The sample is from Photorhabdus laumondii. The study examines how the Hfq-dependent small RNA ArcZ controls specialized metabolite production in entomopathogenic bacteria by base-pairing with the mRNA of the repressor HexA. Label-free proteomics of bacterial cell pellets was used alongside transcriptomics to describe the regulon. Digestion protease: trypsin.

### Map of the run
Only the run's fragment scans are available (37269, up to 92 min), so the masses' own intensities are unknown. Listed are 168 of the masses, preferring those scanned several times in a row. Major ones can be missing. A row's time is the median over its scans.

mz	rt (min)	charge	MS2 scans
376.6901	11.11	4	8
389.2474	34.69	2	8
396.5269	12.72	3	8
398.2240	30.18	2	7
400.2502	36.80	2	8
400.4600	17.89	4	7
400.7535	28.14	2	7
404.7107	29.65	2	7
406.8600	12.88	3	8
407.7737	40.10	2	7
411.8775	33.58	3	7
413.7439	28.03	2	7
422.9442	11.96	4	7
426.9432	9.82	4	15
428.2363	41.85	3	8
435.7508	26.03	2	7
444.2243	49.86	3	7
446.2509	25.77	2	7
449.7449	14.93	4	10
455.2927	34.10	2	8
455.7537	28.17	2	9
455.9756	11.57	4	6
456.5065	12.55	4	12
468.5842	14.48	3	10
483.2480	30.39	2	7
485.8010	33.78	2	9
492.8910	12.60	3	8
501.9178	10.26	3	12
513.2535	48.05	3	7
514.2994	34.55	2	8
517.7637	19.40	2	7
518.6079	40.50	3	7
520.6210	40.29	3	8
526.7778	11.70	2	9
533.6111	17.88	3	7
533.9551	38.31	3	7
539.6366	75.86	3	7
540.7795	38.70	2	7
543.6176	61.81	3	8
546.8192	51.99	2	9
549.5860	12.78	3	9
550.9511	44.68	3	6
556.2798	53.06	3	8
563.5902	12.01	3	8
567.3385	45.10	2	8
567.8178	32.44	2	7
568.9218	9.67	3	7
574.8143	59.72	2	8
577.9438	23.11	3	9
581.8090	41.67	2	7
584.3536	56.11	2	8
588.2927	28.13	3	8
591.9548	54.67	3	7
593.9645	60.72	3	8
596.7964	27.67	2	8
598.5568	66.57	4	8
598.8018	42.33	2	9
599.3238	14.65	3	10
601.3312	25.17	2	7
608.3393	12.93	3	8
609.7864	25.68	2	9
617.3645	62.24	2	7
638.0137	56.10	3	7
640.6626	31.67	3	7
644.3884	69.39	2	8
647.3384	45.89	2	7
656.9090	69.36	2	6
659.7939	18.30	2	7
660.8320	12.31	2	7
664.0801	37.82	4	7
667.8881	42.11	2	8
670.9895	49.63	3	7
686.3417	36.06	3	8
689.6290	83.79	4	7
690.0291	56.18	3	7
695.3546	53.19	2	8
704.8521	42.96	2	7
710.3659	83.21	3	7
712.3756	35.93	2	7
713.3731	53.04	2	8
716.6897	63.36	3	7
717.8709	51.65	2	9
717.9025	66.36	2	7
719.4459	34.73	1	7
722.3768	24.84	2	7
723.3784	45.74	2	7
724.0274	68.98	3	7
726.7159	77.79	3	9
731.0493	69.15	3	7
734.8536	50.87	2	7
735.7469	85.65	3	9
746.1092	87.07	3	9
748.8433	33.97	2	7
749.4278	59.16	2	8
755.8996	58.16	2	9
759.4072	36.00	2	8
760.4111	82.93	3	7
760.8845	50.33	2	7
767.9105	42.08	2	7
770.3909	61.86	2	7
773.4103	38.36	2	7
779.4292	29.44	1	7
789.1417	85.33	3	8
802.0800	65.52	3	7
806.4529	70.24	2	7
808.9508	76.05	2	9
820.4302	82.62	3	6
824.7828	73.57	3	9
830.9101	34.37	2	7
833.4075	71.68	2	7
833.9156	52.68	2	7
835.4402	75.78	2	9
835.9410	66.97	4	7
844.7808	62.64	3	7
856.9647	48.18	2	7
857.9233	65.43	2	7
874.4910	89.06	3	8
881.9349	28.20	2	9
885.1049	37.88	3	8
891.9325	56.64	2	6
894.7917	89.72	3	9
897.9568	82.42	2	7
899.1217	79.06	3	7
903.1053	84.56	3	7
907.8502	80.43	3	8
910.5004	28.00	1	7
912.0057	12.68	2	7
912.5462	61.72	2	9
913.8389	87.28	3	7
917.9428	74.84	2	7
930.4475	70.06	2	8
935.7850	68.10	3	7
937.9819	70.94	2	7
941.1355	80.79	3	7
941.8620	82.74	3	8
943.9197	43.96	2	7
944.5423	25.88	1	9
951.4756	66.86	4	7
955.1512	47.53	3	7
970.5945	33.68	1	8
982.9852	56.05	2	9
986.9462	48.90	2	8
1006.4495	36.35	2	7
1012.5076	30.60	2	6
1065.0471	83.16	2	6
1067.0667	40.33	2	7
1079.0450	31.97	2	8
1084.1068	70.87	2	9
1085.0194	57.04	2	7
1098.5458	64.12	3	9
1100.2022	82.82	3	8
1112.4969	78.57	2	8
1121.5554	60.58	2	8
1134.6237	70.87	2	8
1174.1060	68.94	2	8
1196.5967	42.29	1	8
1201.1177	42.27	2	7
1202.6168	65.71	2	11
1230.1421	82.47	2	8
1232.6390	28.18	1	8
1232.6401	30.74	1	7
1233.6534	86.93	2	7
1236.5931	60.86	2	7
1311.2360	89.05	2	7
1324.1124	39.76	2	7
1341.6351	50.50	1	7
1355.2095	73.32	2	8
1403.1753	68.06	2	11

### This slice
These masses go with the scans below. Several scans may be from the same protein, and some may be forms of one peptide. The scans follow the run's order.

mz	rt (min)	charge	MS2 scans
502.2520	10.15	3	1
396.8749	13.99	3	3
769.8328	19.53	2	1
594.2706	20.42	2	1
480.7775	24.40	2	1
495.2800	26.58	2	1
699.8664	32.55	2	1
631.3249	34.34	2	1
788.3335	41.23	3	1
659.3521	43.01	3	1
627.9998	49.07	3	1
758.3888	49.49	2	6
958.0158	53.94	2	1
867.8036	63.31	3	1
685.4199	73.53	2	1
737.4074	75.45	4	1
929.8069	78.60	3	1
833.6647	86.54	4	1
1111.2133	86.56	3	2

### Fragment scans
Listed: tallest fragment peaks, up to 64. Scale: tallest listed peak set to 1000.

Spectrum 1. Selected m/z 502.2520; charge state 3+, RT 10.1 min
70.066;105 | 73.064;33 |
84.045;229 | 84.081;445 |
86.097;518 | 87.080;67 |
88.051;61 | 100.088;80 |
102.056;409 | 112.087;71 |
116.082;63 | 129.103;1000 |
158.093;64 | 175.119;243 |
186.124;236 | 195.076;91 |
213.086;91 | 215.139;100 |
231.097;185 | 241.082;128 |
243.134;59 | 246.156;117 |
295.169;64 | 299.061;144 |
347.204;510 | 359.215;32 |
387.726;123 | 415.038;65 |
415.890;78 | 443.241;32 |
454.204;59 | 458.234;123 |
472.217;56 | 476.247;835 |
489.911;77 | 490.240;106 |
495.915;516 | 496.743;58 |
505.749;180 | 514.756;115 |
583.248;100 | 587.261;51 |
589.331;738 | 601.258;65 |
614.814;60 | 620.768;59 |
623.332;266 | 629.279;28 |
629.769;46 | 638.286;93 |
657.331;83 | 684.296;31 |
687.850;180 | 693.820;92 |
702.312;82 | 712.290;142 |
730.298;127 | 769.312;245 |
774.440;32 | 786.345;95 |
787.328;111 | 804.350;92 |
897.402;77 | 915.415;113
Putative peptide: not identified
Part of the spectrum fits: EEGREEGKLETAR, charge 3, m/z 501.92; its peaks: 175.119 y1; 246.156 y2; 347.204 y3; 472.217 b4; 476.247 y4; 589.331 y5; 601.258 b5; 730.298 b6; 774.440 y7; 787.328 b7; 915.415 b8

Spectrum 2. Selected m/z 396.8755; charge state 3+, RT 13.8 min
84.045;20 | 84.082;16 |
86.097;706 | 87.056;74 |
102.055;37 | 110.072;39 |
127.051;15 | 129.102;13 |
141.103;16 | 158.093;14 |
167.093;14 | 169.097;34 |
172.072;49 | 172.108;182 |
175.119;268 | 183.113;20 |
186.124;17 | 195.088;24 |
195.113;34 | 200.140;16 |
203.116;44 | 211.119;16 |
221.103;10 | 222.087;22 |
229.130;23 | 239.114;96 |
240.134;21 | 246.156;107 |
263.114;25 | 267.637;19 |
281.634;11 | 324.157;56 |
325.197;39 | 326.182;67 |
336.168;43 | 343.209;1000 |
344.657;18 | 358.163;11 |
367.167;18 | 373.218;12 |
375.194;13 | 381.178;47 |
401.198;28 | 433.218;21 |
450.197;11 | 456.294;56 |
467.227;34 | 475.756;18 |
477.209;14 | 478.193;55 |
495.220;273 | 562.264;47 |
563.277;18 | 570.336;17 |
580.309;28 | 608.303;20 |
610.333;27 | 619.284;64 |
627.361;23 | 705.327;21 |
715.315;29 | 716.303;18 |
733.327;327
Putative peptide: THPPEGNIPAR - 99%
From: Glycine cleavage system transcriptional repressor (GPY51_01095, A0A6L9JIC1)
Explained peaks: 84.045 imm. E-H2O; 86.097 imm. L/I; 87.056 imm. N; 102.055 imm. E; 110.072 imm. H; 141.103 internal PA-CO; 158.093 y1-NH3; 169.097 internal PA; 172.072 internal GN; 172.108 y3^2; 175.119 y1; 195.113 internal PP; 211.119 a2; 221.103 b2-H2O; 229.130 y2-NH3; 239.114 b2; 246.156 y2; 281.634 b5^2; 324.157 internal PPE; 325.197 y3-H2O; 326.182 y3-NH3; 336.168 b3; 343.209 y3; 358.163 b7-H2O^2; 367.167 b7^2; 381.178 internal PPEG; 433.218 b4; 456.294 y4; 475.756 y9^2; 495.220 internal PPEGN; 562.264 b5; 563.277 b5 isotope; 570.336 y5; 608.303 internal PPEGNI; 610.333 y6-NH3; 619.284 b6; 627.361 y6; 705.327 a7; 715.315 b7-H2O; 716.303 b7-NH3; 733.327 b7

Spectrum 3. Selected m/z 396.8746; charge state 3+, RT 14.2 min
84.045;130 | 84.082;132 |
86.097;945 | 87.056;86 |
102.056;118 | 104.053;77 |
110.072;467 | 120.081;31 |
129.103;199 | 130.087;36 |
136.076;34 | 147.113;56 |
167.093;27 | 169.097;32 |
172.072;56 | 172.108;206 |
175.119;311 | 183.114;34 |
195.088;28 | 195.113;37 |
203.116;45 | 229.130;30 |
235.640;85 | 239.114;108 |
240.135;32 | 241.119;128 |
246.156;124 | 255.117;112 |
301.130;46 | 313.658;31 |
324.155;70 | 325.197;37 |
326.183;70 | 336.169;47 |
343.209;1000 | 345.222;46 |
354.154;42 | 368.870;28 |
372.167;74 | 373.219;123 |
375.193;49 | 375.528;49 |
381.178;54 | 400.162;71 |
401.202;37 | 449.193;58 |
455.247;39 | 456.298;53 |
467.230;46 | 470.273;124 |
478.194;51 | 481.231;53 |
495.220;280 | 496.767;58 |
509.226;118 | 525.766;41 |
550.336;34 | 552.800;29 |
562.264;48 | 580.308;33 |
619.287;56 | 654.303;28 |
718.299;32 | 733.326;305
The same precursor as scan 2 and at about the same time. Recurring here: scan 2's b5, b6, b7, y1, y2, y3, y3^2 and y4.
Putative peptide: THPPEGNIPAR - 99%
From: Glycine cleavage system transcriptional repressor (GPY51_01095, A0A6L9JIC1)
Explained peaks: 84.045 imm. E-H2O; 86.097 imm. L/I; 87.056 imm. N; 102.056 imm. E; 110.072 imm. H; 169.097 internal PA; 172.072 internal GN; 172.108 y3^2; 175.119 y1; 195.113 internal PP; 229.130 y2-NH3; 239.114 b2; 246.156 y2; 324.155 internal PPE; 325.197 y3-H2O; 326.183 y3-NH3; 336.169 b3; 343.209 y3; 381.178 internal PPEG; 456.298 y4; 495.220 internal PPEGN; 562.264 b5; 619.287 b6; 733.326 b7

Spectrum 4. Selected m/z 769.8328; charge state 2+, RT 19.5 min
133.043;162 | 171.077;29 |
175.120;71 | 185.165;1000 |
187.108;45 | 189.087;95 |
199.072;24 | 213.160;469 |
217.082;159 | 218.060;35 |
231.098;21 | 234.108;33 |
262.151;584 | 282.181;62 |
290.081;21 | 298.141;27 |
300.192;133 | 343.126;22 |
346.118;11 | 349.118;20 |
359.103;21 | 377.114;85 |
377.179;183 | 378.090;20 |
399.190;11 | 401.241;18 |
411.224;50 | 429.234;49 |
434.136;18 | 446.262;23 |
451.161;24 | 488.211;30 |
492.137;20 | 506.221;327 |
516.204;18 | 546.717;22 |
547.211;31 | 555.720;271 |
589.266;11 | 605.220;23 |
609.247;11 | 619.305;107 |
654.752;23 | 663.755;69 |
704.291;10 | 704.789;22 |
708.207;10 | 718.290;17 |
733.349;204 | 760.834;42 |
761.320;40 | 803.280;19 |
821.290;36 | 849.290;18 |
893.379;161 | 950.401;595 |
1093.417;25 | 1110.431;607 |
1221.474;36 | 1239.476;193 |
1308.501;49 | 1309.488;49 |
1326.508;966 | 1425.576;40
Putative peptide: LVSEC(+57.02)GC(+57.02)NIEDSR - 99%
From: Glycine cleavage system transcriptional repressor (GPY51_01095, A0A6L9JIC1)
Explained peaks: 133.043 imm. C(cam); 175.120 y1; 185.165 a2; 187.108 internal VS; 189.087 internal SE-CO; 199.072 internal SE-H2O; 213.160 b2; 217.082 internal SE; 218.060 internal C(+57.02)G; 262.151 y2; 282.181 b3-H2O; 290.081 internal EC(+57.02); 300.192 b3; 359.103 internal SEC(+57.02)-H2O; 377.114 internal SEC(+57.02); 377.179 y3; 378.090 internal C(+57.02)GC(+57.02); 401.241 a4; 411.224 b4-H2O; 429.234 b4; 434.136 internal SEC(+57.02)G; 488.211 y4-H2O; 492.137 internal C(+57.02)GC(+57.02)N; 506.221 y4; 546.717 y9-H2O^2; 547.211 y9-NH3^2; 555.720 y9^2; 589.266 b5; 619.305 y5; 654.752 y11-H2O^2; 663.755 y11^2; 704.291 y12-H2O^2; 733.349 y6; 760.834 precursor-H2O^2; 761.320 precursor-NH3^2; 893.379 y7; 950.401 y8; 1110.431 y9; 1221.474 y10-H2O; 1239.476 y10; 1308.501 y11-H2O; 1309.488 y11-NH3; 1326.508 y11; 1425.576 y12

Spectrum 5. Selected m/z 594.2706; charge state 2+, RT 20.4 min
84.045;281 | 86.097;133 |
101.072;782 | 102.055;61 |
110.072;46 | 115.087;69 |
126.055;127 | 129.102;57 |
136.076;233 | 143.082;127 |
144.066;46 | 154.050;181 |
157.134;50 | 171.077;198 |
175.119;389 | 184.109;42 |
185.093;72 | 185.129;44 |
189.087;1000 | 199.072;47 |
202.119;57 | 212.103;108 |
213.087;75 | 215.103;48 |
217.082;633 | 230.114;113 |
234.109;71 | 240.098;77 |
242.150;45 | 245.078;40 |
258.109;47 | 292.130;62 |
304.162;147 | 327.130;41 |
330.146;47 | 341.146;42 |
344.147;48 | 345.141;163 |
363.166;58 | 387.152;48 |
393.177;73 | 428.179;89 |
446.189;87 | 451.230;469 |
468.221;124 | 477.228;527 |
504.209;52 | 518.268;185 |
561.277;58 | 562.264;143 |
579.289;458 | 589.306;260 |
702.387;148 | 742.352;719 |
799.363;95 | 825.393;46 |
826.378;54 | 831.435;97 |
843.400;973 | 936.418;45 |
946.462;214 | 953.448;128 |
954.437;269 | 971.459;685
Putative peptide: SEQTYQFER - 99%
From: Glutamine--tRNA ligase (glnS, Q7N743)
Explained peaks: 84.045 imm. E-H2O; 101.072 imm. Q; 102.055 imm. E; 136.076 imm. Y; 175.119 y1; 189.087 a2; 199.072 b2-H2O; 202.119 internal QT-CO; 212.103 internal QT-H2O; 217.082 b2; 230.114 internal QT; 240.098 internal EQ-H2O; 258.109 internal EQ; 292.130 internal YQ; 304.162 y2; 327.130 b3-H2O; 345.141 b3; 363.166 y5-NH3^2; 393.177 internal QTY; 428.179 b4-H2O; 446.189 b4; 451.230 y3; 477.228 y7-H2O^2; 561.277 y4-H2O; 562.264 y4-NH3; 579.289 y4; 742.352 y5; 825.393 y6-H2O; 826.378 y6-NH3; 843.400 y6; 953.448 y7-H2O; 954.437 y7-NH3; 971.459 y7
Probably co-isolated: AAVDELAGQSAR, charge 2, m/z 594.30; its peaks: 143.082 b2; 242.150 b3; 518.268 y5; 589.306 y6; 702.387 y7; 831.435 y8; 946.462 y9

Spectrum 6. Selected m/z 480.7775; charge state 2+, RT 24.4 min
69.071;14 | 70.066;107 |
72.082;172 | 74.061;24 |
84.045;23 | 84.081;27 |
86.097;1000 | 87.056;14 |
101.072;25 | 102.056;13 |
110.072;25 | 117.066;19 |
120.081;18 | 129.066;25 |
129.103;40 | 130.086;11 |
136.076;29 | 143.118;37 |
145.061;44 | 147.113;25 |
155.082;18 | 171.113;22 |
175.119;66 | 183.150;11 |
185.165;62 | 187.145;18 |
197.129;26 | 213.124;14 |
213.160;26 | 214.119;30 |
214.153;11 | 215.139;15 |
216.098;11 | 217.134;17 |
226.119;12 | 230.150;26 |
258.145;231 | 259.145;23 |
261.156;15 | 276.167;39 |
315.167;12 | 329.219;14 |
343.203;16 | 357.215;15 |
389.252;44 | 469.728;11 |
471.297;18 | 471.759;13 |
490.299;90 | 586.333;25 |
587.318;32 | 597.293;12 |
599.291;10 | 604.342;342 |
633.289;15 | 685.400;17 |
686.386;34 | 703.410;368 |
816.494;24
Putative peptide: SGIVNTITR - 99%
From: Glycine cleavage system transcriptional repressor (GPY51_01095, A0A6L9JIC1)
Explained peaks: 72.082 imm. V; 74.061 imm. T; 86.097 imm. L/I; 87.056 imm. N; 117.066 a2; 143.118 internal GI-CO; 145.061 b2; 171.113 internal GI; 175.119 y1; 185.165 internal IV-CO; 187.145 internal TI-CO; 197.129 internal TI-H2O; 213.160 internal IV; 214.119 internal VN; 215.139 internal TI; 216.098 internal NT; 230.150 a3; 258.145 b3; 259.145 b3 isotope; 276.167 y2; 315.167 internal VNT; 329.219 a4; 343.203 y6-H2O^2; 357.215 b4; 389.252 y3; 490.299 y4; 586.333 y5-H2O; 587.318 y5-NH3; 604.342 y5; 686.386 y6-NH3; 703.410 y6; 816.494 y7

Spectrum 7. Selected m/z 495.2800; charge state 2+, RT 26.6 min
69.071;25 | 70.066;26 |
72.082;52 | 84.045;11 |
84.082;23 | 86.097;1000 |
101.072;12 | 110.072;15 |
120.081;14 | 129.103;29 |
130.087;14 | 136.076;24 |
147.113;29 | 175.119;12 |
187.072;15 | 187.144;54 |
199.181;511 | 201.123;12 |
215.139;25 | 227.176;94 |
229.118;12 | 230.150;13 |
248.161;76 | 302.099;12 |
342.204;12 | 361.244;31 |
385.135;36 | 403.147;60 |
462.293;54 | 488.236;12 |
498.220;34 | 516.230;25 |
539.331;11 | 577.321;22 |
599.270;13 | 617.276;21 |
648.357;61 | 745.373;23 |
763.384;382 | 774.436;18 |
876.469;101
Putative peptide: IIDADTLTK - 99%
From: Thymidylate kinase (tmk, A0A6L9JJD8)
Explained peaks: 84.082 imm. K-NH3; 86.097 imm. L/I; 129.103 y1-H2O; 130.087 y1-NH3; 147.113 y1; 187.072 internal DA; 187.144 internal TL-CO; 199.181 a2; 201.123 internal ID-CO; 215.139 internal TL; 227.176 b2; 229.118 internal ID; 230.150 y2-H2O; 248.161 y2; 302.099 internal DAD; 342.204 b3; 361.244 y3; 403.147 internal DADT; 462.293 y4; 577.321 y5; 648.357 y6; 745.373 y7-H2O; 763.384 y7; 876.469 y8

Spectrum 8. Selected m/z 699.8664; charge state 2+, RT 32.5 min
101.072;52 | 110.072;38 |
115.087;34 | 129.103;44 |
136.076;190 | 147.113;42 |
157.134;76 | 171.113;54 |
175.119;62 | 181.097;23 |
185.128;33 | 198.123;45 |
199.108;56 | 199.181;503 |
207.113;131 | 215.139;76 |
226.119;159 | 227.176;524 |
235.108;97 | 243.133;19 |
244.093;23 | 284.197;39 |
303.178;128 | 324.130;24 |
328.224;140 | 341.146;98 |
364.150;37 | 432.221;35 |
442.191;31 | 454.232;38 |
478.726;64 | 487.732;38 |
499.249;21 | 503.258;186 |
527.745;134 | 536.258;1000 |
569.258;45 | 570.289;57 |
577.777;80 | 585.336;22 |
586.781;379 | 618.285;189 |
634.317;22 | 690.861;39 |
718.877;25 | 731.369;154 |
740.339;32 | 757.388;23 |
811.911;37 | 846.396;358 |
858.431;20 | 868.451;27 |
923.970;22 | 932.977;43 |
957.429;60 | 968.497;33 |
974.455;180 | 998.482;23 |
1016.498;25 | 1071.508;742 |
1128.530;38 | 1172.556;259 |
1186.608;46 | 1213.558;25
Putative peptide: LITPQDIDAEQR - 99%
From: 5-deoxy-glucuronate isomerase (iolB, A0A6L9JI92)
Explained peaks: 101.072 imm. Q; 171.113 internal TP-CO; 175.119 y1; 181.097 internal TP-H2O; 198.123 internal PQ-CO; 199.108 internal TP; 199.181 a2; 215.139 internal IT; 226.119 internal PQ; 227.176 b2; 244.093 internal QD; 303.178 y2; 328.224 b3; 341.146 internal PQD; 432.221 y3; 442.191 internal TPQD; 454.232 internal PQDI; 478.726 y8-H2O^2; 487.732 y8^2; 503.258 y4; 527.745 y9-NH3^2; 536.258 y9^2; 569.258 internal PQDID; 577.777 y10-H2O^2; 586.781 y10^2; 618.285 y5; 634.317 y11-H2O^2; 690.861 precursor-H2O^2; 731.369 y6; 846.396 y7; 957.429 y8-NH3; 974.455 y8; 1071.508 y9; 1172.556 y10
Probably co-isolated: YAEIADHLGLSATGDHTVTK, charge 3, m/z 700.35; its peaks: 147.113 y1; 235.108 b2; 364.150 b3; 585.336 y5; 757.388 y7; 858.431 y8; 1016.498 y10; 1186.608 y12

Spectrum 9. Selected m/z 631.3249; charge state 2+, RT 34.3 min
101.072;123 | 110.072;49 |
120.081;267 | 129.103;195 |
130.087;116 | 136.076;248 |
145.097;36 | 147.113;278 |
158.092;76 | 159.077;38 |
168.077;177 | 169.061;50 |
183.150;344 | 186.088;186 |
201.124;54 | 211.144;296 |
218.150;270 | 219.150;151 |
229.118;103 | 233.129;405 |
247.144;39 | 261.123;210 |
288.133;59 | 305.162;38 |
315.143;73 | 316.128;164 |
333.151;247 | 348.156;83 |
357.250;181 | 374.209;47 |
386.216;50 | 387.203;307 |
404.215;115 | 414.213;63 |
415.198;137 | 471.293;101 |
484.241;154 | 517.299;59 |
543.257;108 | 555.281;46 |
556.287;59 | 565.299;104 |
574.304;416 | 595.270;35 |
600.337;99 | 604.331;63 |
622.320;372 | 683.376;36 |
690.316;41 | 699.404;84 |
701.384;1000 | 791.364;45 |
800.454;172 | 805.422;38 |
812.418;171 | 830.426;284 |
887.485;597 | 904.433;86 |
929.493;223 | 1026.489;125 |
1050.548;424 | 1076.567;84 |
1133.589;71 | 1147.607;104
Putative peptide: QGFVEPSLADAK - 99%
From: Glutamine--tRNA ligase (glnS, Q7N743)
Explained peaks: 101.072 a1; 120.081 imm. F; 129.103 y1-H2O; 130.087 y1-NH3; 147.113 y1; 158.092 a2; 168.077 b2-H2O; 169.061 b2-NH3; 186.088 b2; 201.124 y2-NH3; 218.150 y2; 219.150 internal FV-CO; 229.118 internal VE; 247.144 internal FV; 305.162 a3; 315.143 b3-H2O; 316.128 b3-NH3; 404.215 y4; 414.213 b4-H2O; 415.198 b4-NH3; 484.241 internal PSLAD; 517.299 y5; 543.257 b5-H2O; 555.281 internal PSLADA; 604.331 y6; 622.320 precursor-H2O^2; 683.376 y7-H2O; 701.384 y7; 812.418 y8-H2O; 830.426 y8; 1026.489 b10-H2O; 1076.567 y10; 1133.589 y11
Probably co-isolated: LPYSTVENPIK, charge 2, m/z 630.85; its peaks: 211.144 b2; 357.250 y3; 374.209 b3; 471.293 y4; 600.337 y5; 699.404 y6; 800.454 y7; 887.485 y8; 904.433 b8; 1050.548 y9; 1147.607 y10

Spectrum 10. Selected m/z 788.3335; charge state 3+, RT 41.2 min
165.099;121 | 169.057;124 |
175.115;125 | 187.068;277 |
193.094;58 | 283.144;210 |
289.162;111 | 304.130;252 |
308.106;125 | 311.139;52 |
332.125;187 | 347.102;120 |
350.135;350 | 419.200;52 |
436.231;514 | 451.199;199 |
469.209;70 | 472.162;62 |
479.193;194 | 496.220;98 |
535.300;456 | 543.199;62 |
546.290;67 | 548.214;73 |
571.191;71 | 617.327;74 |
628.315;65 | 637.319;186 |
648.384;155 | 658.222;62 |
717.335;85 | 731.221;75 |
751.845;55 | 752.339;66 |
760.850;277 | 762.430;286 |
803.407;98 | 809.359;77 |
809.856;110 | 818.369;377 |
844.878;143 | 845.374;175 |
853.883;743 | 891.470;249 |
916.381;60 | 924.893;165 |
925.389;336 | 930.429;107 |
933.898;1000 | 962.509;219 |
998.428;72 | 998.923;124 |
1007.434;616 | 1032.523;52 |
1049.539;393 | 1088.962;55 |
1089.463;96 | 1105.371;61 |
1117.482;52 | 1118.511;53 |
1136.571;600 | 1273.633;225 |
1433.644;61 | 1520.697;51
Putative peptide: EGYFC(+57.02)ADSC(+57.02)HSSAENLVFNR - 99%
From: Glutamine--tRNA ligase (glnS, Q7N743)
Explained peaks: 187.068 internal AD; 283.144 internal YF-CO; 289.162 y2; 308.106 internal FC(+57.02); 311.139 internal YF; 332.125 b3-H2O; 347.102 internal C(+57.02)AD; 350.135 b3; 419.200 y3-NH3; 436.231 y3; 472.162 internal SC(+57.02)HS; 479.193 b4-H2O; 535.300 y4; 628.315 y11-H2O^2; 637.319 y11^2; 648.384 y5; 717.335 y12^2; 751.845 y13-H2O^2; 752.339 y13-NH3^2; 760.850 y13^2; 762.430 y6; 809.359 y14-H2O^2; 809.856 y14-NH3^2; 818.369 y14^2; 844.878 y15-H2O^2; 845.374 y15-NH3^2; 853.883 y15^2; 891.470 y7; 924.893 y16-H2O^2; 925.389 y16-NH3^2; 933.898 y16^2; 962.509 y8; 998.428 y17-H2O^2; 998.923 y17-NH3^2; 1007.434 y17^2; 1049.539 y9; 1088.962 y18^2; 1089.463 y18^2 isotope; 1117.482 y19^2; 1136.571 y10; 1273.633 y11; 1520.697 y13

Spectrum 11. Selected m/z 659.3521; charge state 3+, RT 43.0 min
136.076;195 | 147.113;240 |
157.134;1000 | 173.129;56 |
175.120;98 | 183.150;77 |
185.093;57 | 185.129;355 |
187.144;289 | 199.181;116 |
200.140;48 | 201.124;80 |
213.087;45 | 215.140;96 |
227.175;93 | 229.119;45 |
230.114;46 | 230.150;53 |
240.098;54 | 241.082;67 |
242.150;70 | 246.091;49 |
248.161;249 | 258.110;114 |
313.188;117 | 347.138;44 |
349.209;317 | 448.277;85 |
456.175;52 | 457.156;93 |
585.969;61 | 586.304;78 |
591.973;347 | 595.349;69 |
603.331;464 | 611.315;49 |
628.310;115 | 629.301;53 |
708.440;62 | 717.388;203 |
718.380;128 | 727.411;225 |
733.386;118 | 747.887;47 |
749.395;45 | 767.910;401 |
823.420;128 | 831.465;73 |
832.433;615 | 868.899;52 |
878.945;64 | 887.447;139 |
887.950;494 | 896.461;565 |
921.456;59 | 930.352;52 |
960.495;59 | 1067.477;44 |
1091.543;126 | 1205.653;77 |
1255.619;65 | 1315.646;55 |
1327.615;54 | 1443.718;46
Putative peptide: none found

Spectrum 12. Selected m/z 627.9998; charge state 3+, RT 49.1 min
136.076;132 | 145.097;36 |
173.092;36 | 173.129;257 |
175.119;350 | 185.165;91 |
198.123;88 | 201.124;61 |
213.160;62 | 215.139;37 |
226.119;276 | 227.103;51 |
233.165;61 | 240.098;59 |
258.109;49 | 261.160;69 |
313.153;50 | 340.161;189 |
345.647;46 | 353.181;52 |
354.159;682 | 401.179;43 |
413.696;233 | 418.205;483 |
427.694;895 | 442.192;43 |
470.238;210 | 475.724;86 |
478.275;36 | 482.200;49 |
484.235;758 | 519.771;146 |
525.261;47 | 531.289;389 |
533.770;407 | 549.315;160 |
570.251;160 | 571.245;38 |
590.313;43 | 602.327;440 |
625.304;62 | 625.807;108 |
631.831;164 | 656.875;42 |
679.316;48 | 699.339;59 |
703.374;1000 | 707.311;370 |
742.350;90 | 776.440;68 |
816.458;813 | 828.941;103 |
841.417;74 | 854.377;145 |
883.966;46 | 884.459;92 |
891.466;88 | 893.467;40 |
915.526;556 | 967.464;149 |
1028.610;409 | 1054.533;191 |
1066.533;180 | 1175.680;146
Putative peptide: PQSEQHFLVITALGADR - 99%
From: Glycine cleavage system transcriptional repressor (GPY51_01095, A0A6L9JIC1)
Explained peaks: 145.097 internal TA-CO; 173.092 internal TA; 175.119 y1; 185.165 internal LV-CO; 198.123 a2; 213.160 internal LV; 215.139 internal IT; 226.119 b2; 233.165 internal FL-CO; 240.098 internal EQ-H2O; 258.109 internal EQ; 261.160 internal FL; 313.153 b3; 345.647 b6-NH3^2; 354.159 b6^2; 401.179 y4-NH3; 418.205 y4; 427.694 b7^2; 442.192 b4; 475.724 b8-NH3^2; 482.200 internal SEQH; 484.235 b8^2; 525.261 b9-NH3^2; 531.289 y5; 533.770 b9^2; 570.251 b5; 571.245 b5 isotope; 590.313 b10^2; 602.327 y6; 631.831 b11-H2O^2; 656.875 y12^2; 679.316 a6; 703.374 y7; 707.311 b6; 816.458 y8; 828.941 y15^2; 854.377 b7; 883.966 y16-H2O^2; 884.459 y16-NH3^2; 915.526 y9; 967.464 b8; 1028.610 y10; 1066.533 b9; 1175.680 y11

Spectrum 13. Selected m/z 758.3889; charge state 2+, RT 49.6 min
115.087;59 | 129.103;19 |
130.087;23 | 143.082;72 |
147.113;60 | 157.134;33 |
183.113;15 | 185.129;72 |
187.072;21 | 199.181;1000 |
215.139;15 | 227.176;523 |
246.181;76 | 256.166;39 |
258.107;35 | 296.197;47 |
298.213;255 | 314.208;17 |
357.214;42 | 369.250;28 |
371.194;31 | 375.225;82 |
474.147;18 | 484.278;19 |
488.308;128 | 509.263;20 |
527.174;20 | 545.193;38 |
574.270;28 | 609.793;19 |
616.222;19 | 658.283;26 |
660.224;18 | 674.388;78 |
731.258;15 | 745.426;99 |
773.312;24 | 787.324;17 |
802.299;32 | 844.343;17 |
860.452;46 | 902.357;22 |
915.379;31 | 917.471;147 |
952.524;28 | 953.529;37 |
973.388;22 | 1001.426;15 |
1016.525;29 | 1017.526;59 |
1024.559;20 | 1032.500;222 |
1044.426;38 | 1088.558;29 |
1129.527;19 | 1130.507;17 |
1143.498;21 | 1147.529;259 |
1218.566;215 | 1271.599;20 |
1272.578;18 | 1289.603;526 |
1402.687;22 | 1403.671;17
Putative peptide: unknown

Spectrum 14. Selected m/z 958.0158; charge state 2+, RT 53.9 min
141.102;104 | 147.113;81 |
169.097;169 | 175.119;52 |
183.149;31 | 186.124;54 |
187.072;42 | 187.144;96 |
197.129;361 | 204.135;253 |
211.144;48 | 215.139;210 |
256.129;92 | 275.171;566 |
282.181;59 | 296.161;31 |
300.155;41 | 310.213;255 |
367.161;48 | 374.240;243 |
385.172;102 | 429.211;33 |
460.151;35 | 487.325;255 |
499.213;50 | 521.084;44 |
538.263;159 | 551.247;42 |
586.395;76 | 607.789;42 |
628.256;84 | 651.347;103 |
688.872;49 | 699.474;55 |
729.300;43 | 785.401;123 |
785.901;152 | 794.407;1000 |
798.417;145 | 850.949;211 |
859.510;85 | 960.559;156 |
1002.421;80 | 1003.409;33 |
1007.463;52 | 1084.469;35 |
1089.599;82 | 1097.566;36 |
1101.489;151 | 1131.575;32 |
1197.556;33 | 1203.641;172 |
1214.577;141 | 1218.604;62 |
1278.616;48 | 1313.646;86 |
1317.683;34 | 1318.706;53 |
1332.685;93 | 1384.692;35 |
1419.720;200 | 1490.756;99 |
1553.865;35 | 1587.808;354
Putative peptide: ITLPASENETC(+57.02)LVLVAGK - 99%
From: 5-deoxy-glucuronate isomerase (iolB, A0A6L9JI92)
Explained peaks: 141.102 internal PA-CO; 147.113 y1; 169.097 internal PA; 183.149 internal LP-CO; 186.124 y2-H2O; 187.144 a2; 197.129 b2-H2O; 204.135 y2; 211.144 internal LP; 215.139 b2; 256.129 internal PAS; 275.171 y3; 282.181 internal LPA; 310.213 b3-H2O; 374.240 y4; 385.172 internal PASE; 487.325 y5; 499.213 internal PASEN; 586.395 y6; 628.256 internal PASENE; 699.474 y7; 785.401 y15-H2O^2; 785.901 y15-NH3^2; 794.407 y15^2; 850.949 y16^2; 859.510 y8; 960.559 y9; 1089.599 y10; 1203.641 y11; 1332.685 y12; 1419.720 y13; 1490.756 y14; 1587.808 y15

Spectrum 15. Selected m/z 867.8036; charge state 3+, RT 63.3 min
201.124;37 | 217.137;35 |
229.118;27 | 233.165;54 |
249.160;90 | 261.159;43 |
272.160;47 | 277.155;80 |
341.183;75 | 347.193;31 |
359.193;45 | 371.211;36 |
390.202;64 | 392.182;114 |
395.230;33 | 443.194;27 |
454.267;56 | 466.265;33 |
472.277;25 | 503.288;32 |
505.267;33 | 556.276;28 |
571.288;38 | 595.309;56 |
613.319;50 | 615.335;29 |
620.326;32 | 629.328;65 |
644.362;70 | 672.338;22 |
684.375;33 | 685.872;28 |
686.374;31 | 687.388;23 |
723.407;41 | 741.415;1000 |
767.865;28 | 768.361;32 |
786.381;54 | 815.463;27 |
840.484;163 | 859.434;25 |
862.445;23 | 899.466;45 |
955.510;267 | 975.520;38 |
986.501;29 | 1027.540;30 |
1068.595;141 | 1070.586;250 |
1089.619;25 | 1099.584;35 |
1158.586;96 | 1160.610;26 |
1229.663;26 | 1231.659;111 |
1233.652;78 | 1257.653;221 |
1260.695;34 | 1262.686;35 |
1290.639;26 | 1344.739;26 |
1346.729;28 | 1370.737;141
Putative peptide: SALSINTKPDMVIYLDVPPSIAEK - 99%
From: Thymidylate kinase (tmk, A0A6L9JJD8)
Explained peaks: 201.124 internal LS; 229.118 internal LD; 249.160 internal IY-CO; 272.160 b3; 277.155 internal IY; 341.183 b4-H2O; 347.193 y3; 359.193 b4; 371.211 y7^2; 392.182 internal YLD; 395.230 internal PPSI; 443.194 internal PDMV; 454.267 b5-H2O; 466.265 internal PPSIA; 472.277 b5; 505.267 b10-H2O^2; 556.276 internal PDMVI; 571.288 b11-NH3^2; 595.309 internal PPSIAE; 620.326 b12-H2O^2; 629.328 b12^2; 644.362 y6; 685.872 b13^2; 686.374 b13^2 isotope; 723.407 y7-H2O; 741.415 y7; 815.463 b8; 840.484 y8; 955.510 y9; 1027.540 b10; 1068.595 y10; 1158.586 b11; 1229.663 a12; 1231.659 y11; 1257.653 b12; 1344.739 y12; 1370.737 b13

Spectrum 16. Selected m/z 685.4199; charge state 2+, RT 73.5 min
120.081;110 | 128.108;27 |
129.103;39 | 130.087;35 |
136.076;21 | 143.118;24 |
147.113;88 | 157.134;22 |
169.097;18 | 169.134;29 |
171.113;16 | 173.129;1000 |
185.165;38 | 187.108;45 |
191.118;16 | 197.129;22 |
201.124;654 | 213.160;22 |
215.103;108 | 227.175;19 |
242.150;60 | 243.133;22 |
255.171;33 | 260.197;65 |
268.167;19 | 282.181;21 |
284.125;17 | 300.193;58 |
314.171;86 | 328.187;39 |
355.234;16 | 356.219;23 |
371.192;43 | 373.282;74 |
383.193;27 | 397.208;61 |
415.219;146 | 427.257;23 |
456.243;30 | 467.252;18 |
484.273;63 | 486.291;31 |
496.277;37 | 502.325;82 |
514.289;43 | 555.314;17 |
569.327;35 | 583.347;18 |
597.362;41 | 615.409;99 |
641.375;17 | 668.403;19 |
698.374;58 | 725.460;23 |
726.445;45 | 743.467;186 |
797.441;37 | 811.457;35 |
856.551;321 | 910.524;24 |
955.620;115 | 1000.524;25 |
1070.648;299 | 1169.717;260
Putative peptide: SIVDVIQLEILK - 99%
From: Thymidylate kinase (tmk, A0A6L9JJD8)
Explained peaks: 129.103 y1-H2O; 130.087 y1-NH3; 147.113 y1; 173.129 a2; 185.165 internal IV-CO; 187.108 internal VD-CO; 201.124 b2; 213.160 internal IV; 215.103 internal VD; 227.175 internal IL; 242.150 internal IQ; 243.133 internal LE; 260.197 y2; 282.181 b3-H2O; 300.193 b3; 314.171 internal VDV; 328.187 internal IVD; 355.234 internal IQL; 356.219 internal LEI; 371.192 internal QLE; 373.282 y3; 397.208 b4-H2O; 415.219 b4; 427.257 internal IVDV; 456.243 internal DVIQ; 484.273 internal IQLE; 486.291 a5; 496.277 b5-H2O; 502.325 y4; 514.289 b5; 615.409 y5; 725.460 y6-H2O; 726.445 y6-NH3; 743.467 y6; 856.551 y7; 955.620 y8; 1070.648 y9; 1169.717 y10

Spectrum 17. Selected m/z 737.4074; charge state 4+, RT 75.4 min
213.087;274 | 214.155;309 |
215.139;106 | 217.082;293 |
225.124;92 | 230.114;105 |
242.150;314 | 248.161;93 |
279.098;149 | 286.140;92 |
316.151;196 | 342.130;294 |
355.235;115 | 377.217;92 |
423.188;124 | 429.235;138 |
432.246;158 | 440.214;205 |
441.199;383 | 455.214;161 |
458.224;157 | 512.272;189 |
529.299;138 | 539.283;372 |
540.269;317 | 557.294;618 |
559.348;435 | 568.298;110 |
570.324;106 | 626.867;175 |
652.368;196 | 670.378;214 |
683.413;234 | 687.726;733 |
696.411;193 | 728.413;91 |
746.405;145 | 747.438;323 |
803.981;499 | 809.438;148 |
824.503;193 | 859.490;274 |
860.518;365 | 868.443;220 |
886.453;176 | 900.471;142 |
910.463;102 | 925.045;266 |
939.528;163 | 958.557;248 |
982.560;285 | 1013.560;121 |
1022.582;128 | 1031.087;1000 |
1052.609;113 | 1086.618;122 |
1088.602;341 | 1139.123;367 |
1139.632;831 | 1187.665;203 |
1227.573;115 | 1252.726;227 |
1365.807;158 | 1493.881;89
Putative peptide: QLTDVITDPDELLQLLSLDKHPTLTK - 99%
From: L-lysine 2,3-aminomutase (epmB, A0A6L9JRL5)
Explained peaks: 213.087 internal DP; 214.155 a2; 215.139 internal LT; 217.082 internal TD; 225.124 b2-NH3; 242.150 b2; 248.161 y2; 316.151 internal TDV; 342.130 internal PDE; 355.235 internal LLQ; 429.235 internal LTDV; 440.214 b4-H2O; 441.199 b4-NH3; 455.214 internal PDEL; 458.224 b4; 529.299 a5; 539.283 b5-H2O; 540.269 b5-NH3; 557.294 b5; 559.348 y5; 568.298 internal PDELL; 570.324 y10^2; 626.867 y11^2; 652.368 b6-H2O; 670.378 b6; 683.413 y12^2; 687.726 y18^3; 696.411 y6; 747.438 y13^2; 803.981 y14^2; 824.503 y7; 860.518 y15^2; 868.443 b8-H2O; 886.453 b8; 925.045 y16^2; 939.528 y8; 982.560 y17^2; 1022.582 y18-NH3^2; 1031.087 y18^2; 1052.609 y9; 1088.602 y19^2; 1139.123 y20^2; 1139.632 y10; 1227.573 b11; 1252.726 y11; 1365.807 y12; 1493.881 y13

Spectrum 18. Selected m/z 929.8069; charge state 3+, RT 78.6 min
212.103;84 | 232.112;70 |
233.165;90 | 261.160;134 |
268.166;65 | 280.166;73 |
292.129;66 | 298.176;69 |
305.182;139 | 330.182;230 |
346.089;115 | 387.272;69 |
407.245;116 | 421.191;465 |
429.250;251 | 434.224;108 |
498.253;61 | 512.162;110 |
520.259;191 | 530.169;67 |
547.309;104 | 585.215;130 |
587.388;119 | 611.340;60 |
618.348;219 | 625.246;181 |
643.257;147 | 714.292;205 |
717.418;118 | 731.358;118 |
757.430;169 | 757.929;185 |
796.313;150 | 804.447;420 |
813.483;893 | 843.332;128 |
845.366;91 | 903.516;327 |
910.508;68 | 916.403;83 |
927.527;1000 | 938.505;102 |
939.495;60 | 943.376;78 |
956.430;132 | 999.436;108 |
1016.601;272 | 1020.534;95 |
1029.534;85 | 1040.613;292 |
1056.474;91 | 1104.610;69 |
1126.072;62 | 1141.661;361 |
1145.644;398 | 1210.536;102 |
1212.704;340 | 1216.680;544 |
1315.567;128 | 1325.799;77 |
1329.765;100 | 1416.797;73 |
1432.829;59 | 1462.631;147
Putative peptide: LFC(+57.02)VPNPGAEDDFLATINPESLVIR - 99%
From: Glutamine--tRNA ligase (glnS, Q7N743)
Explained peaks: 212.103 internal PN; 233.165 a2; 261.160 b2; 387.272 y3; 407.245 y7^2; 421.191 b3; 520.259 b4; 585.215 internal PGAEDD; 587.388 y5; 731.358 b6; 813.483 y7; 910.508 y8-NH3; 927.527 y8; 1040.613 y9; 1126.072 y21-NH3^2; 1141.661 y10; 1212.704 y11; 1315.567 b12; 1462.631 b13
Probably co-isolated: DDDPSLAELVSVALETGK, charge 2, m/z 929.97; its peaks: 305.182 y3; 346.089 b3; 434.224 y4; 530.169 b5; 547.309 y5; 618.348 y6; 643.257 b6; 714.292 b7; 717.418 y7; 804.447 y8; 843.332 b8; 903.516 y9; 956.430 b9; 1016.601 y10; 1145.644 y11; 1216.680 y12; 1329.765 y13; 1416.797 y14

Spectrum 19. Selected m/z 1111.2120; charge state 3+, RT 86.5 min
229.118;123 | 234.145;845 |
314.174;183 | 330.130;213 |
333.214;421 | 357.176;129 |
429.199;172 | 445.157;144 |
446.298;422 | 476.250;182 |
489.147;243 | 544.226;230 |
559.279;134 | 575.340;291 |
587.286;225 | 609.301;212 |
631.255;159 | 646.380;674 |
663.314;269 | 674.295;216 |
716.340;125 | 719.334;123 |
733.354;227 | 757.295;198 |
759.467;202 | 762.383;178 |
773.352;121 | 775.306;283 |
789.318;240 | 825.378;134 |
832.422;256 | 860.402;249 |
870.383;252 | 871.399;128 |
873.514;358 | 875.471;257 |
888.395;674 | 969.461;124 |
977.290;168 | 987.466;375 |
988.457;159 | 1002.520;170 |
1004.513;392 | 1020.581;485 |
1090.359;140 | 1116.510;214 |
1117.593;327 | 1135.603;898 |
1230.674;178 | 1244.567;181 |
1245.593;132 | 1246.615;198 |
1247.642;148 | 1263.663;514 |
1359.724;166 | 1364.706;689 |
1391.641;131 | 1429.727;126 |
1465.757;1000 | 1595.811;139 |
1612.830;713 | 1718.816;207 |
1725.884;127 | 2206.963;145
Putative peptide: VDVDDSSGIVEQFTNLFTTQDFNIAELVSK - 99%
From: Glycine cleavage system transcriptional repressor (GPY51_01095, A0A6L9JIC1)
Explained peaks: 229.118 internal VE; 234.145 y2; 314.174 b3; 330.130 internal DVD; 333.214 y3; 357.176 internal VEQ; 429.199 b4; 445.157 internal DVDD; 446.298 y4; 476.250 internal FTNL; 544.226 b5; 575.340 y5; 631.255 b6; 646.380 y6; 757.295 b8-H2O; 759.467 y7; 775.306 b8; 860.402 a9; 870.383 b9-H2O; 871.399 b9-H2O isotope; 873.514 y8; 888.395 b9; 969.461 b10-H2O; 987.466 b10; 988.457 b10 isotope; 1020.581 y9; 1116.510 b11; 1117.593 y10-H2O; 1135.603 y10; 1244.567 b12; 1263.663 y11; 1364.706 y12; 1391.641 b13; 1465.757 y13; 1595.811 y14-NH3; 1612.830 y14

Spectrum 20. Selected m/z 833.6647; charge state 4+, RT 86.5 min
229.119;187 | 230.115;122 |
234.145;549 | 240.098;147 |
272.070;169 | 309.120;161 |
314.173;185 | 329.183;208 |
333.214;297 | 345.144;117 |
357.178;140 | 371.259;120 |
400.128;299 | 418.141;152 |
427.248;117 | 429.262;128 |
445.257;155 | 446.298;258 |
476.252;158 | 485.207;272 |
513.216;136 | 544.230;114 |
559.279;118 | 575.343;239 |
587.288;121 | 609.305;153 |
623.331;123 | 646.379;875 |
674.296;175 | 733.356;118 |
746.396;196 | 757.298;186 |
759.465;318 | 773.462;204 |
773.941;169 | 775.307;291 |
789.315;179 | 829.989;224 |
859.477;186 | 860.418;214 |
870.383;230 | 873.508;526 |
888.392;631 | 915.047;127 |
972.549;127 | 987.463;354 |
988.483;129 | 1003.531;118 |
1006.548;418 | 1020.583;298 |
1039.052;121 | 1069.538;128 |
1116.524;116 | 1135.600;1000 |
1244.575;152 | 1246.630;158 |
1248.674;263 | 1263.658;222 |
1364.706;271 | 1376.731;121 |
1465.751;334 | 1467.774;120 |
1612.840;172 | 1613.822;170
The same neutral mass as scan 19, at another charge and at about the same time. Shared peaks include scan 19's y7, y8, y9, y10, y11, y12, y13 and y14.
Putative peptide: VDVDDSSGIVEQFTNLFTTQDFNIAELVSK - 99%
From: Glycine cleavage system transcriptional repressor (GPY51_01095, A0A6L9JIC1)
Explained peaks: 229.119 internal VE; 230.115 internal TQ; 234.145 y2; 314.173 b3; 329.183 internal TNL; 333.214 y3; 345.144 internal TQD; 357.178 internal VEQ; 446.298 y4; 476.252 internal FTNL; 544.230 b5; 575.343 y5; 623.331 y11-H2O^2; 646.379 y6; 757.298 b8-H2O; 759.465 y7; 775.307 b8; 870.383 b9-H2O; 873.508 y8; 888.392 b9; 987.463 b10; 988.483 b10 isotope; 1003.531 y9-NH3; 1020.583 y9; 1116.524 b11; 1135.600 y10; 1244.575 b12; 1246.630 y11-NH3; 1263.658 y11; 1364.706 y12; 1465.751 y13; 1612.840 y14; 1613.822 y14 isotope

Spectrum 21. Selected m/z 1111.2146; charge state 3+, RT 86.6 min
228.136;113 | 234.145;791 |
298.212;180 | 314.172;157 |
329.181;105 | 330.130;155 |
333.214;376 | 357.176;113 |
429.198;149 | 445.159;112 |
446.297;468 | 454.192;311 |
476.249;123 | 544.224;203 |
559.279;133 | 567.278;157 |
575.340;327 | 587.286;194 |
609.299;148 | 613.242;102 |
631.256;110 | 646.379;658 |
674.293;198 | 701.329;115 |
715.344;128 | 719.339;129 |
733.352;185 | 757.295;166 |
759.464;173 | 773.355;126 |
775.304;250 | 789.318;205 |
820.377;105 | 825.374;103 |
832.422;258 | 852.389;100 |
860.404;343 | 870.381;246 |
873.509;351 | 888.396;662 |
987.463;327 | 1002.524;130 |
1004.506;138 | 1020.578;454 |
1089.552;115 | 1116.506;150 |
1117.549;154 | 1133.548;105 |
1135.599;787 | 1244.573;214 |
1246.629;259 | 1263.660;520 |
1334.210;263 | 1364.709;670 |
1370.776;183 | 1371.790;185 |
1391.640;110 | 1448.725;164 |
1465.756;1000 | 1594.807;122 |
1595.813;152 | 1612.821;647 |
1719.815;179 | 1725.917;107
Same neutral mass as scan 20, at another charge and at about the same time. Recurring here: scan 20's y7, y8, y9, y10, y11, y12, y13 and y14.
Putative peptide: VDVDDSSGIVEQFTNLFTTQDFNIAELVSK - 99%
From: Glycine cleavage system transcriptional repressor (GPY51_01095, A0A6L9JIC1)
Explained peaks: 228.136 internal NL; 234.145 y2; 314.172 b3; 329.181 internal TNL; 330.130 internal DVD; 333.214 y3; 357.176 internal VEQ; 429.198 b4; 445.159 internal DVDD; 446.297 y4; 476.249 internal FTNL; 544.224 b5; 575.340 y5; 613.242 b6-H2O; 631.256 b6; 646.379 y6; 757.295 b8-H2O; 759.464 y7; 775.304 b8; 860.404 a9; 870.381 b9-H2O; 873.509 y8; 888.396 b9; 987.463 b10; 1020.578 y9; 1116.506 b11; 1135.599 y10; 1244.573 b12; 1246.629 y11-NH3; 1263.660 y11; 1364.709 y12; 1391.640 b13; 1448.725 y13-NH3; 1465.756 y13; 1594.807 y14-H2O; 1595.813 y14-NH3; 1612.821 y14; 1719.815 b16; 1725.917 y15

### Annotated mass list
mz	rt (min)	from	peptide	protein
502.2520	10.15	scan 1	unknown	-
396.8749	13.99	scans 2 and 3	THPPEGNIPAR	Glycine cleavage system transcriptional repressor (A0A6L9JIC1)
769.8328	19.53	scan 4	LVSEC(+57.02)GC(+57.02)NIEDSR	Glycine cleavage system transcriptional repressor (A0A6L9JIC1)
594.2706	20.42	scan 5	SEQTYQFER	glnS
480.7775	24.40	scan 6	SGIVNTITR	Glycine cleavage system transcriptional repressor (A0A6L9JIC1)
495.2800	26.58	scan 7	IIDADTLTK	tmk
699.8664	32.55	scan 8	LITPQDIDAEQR	iolB
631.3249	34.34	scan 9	QGFVEPSLADAK	glnS
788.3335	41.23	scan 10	EGYFC(+57.02)ADSC(+57.02)HSSAENLVFNR	glnS
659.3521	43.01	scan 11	unknown	-
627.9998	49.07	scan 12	PQSEQHFLVITALGADR	Glycine cleavage system transcriptional repressor (A0A6L9JIC1)
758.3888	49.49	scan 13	unknown	-
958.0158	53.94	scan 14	ITLPASENETC(+57.02)LVLVAGK	iolB
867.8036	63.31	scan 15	SALSINTKPDMVIYLDVPPSIAEK	tmk
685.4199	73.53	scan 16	SIVDVIQLEILK	tmk
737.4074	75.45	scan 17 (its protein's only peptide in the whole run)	QLTDVITDPDELLQLLSLDKHPTLTK	epmB (rests on one peptide)
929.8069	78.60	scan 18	LFC(+57.02)VPNPGAEDDFLATINPESLVIR	glnS
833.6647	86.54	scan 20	VDVDDSSGIVEQFTNLFTTQDFNIAELVSK	Glycine cleavage system transcriptional repressor (A0A6L9JIC1)
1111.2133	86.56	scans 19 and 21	VDVDDSSGIVEQFTNLFTTQDFNIAELVSK	Glycine cleavage system transcriptional repressor (A0A6L9JIC1)

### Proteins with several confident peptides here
- Scans 2, 3, 4, 6, 12, 19, 20 and 21: 5 peptides of Glycine cleavage system transcriptional repressor (GPY51_01095, A0A6L9JIC1). These scans cover residues 2-40 and 100-140 of its 181 residues.
- Scans 5, 9, 10 and 18: 4 peptides of Glutamine--tRNA ligase (glnS, Q7N743). These scans cover residues 476-541 of its 555 residues.
- Scans 7, 15 and 16: 3 peptides of Thymidylate kinase (tmk, A0A6L9JJD8). These scans cover residues 131-154, 196-204 and 210-221 of its 223 residues.
- Scans 8 and 14: 2 peptides of 5-deoxy-glucuronate isomerase (iolB, A0A6L9JI92). These scans cover residues 43-60 and 121-132 of its 275 residues.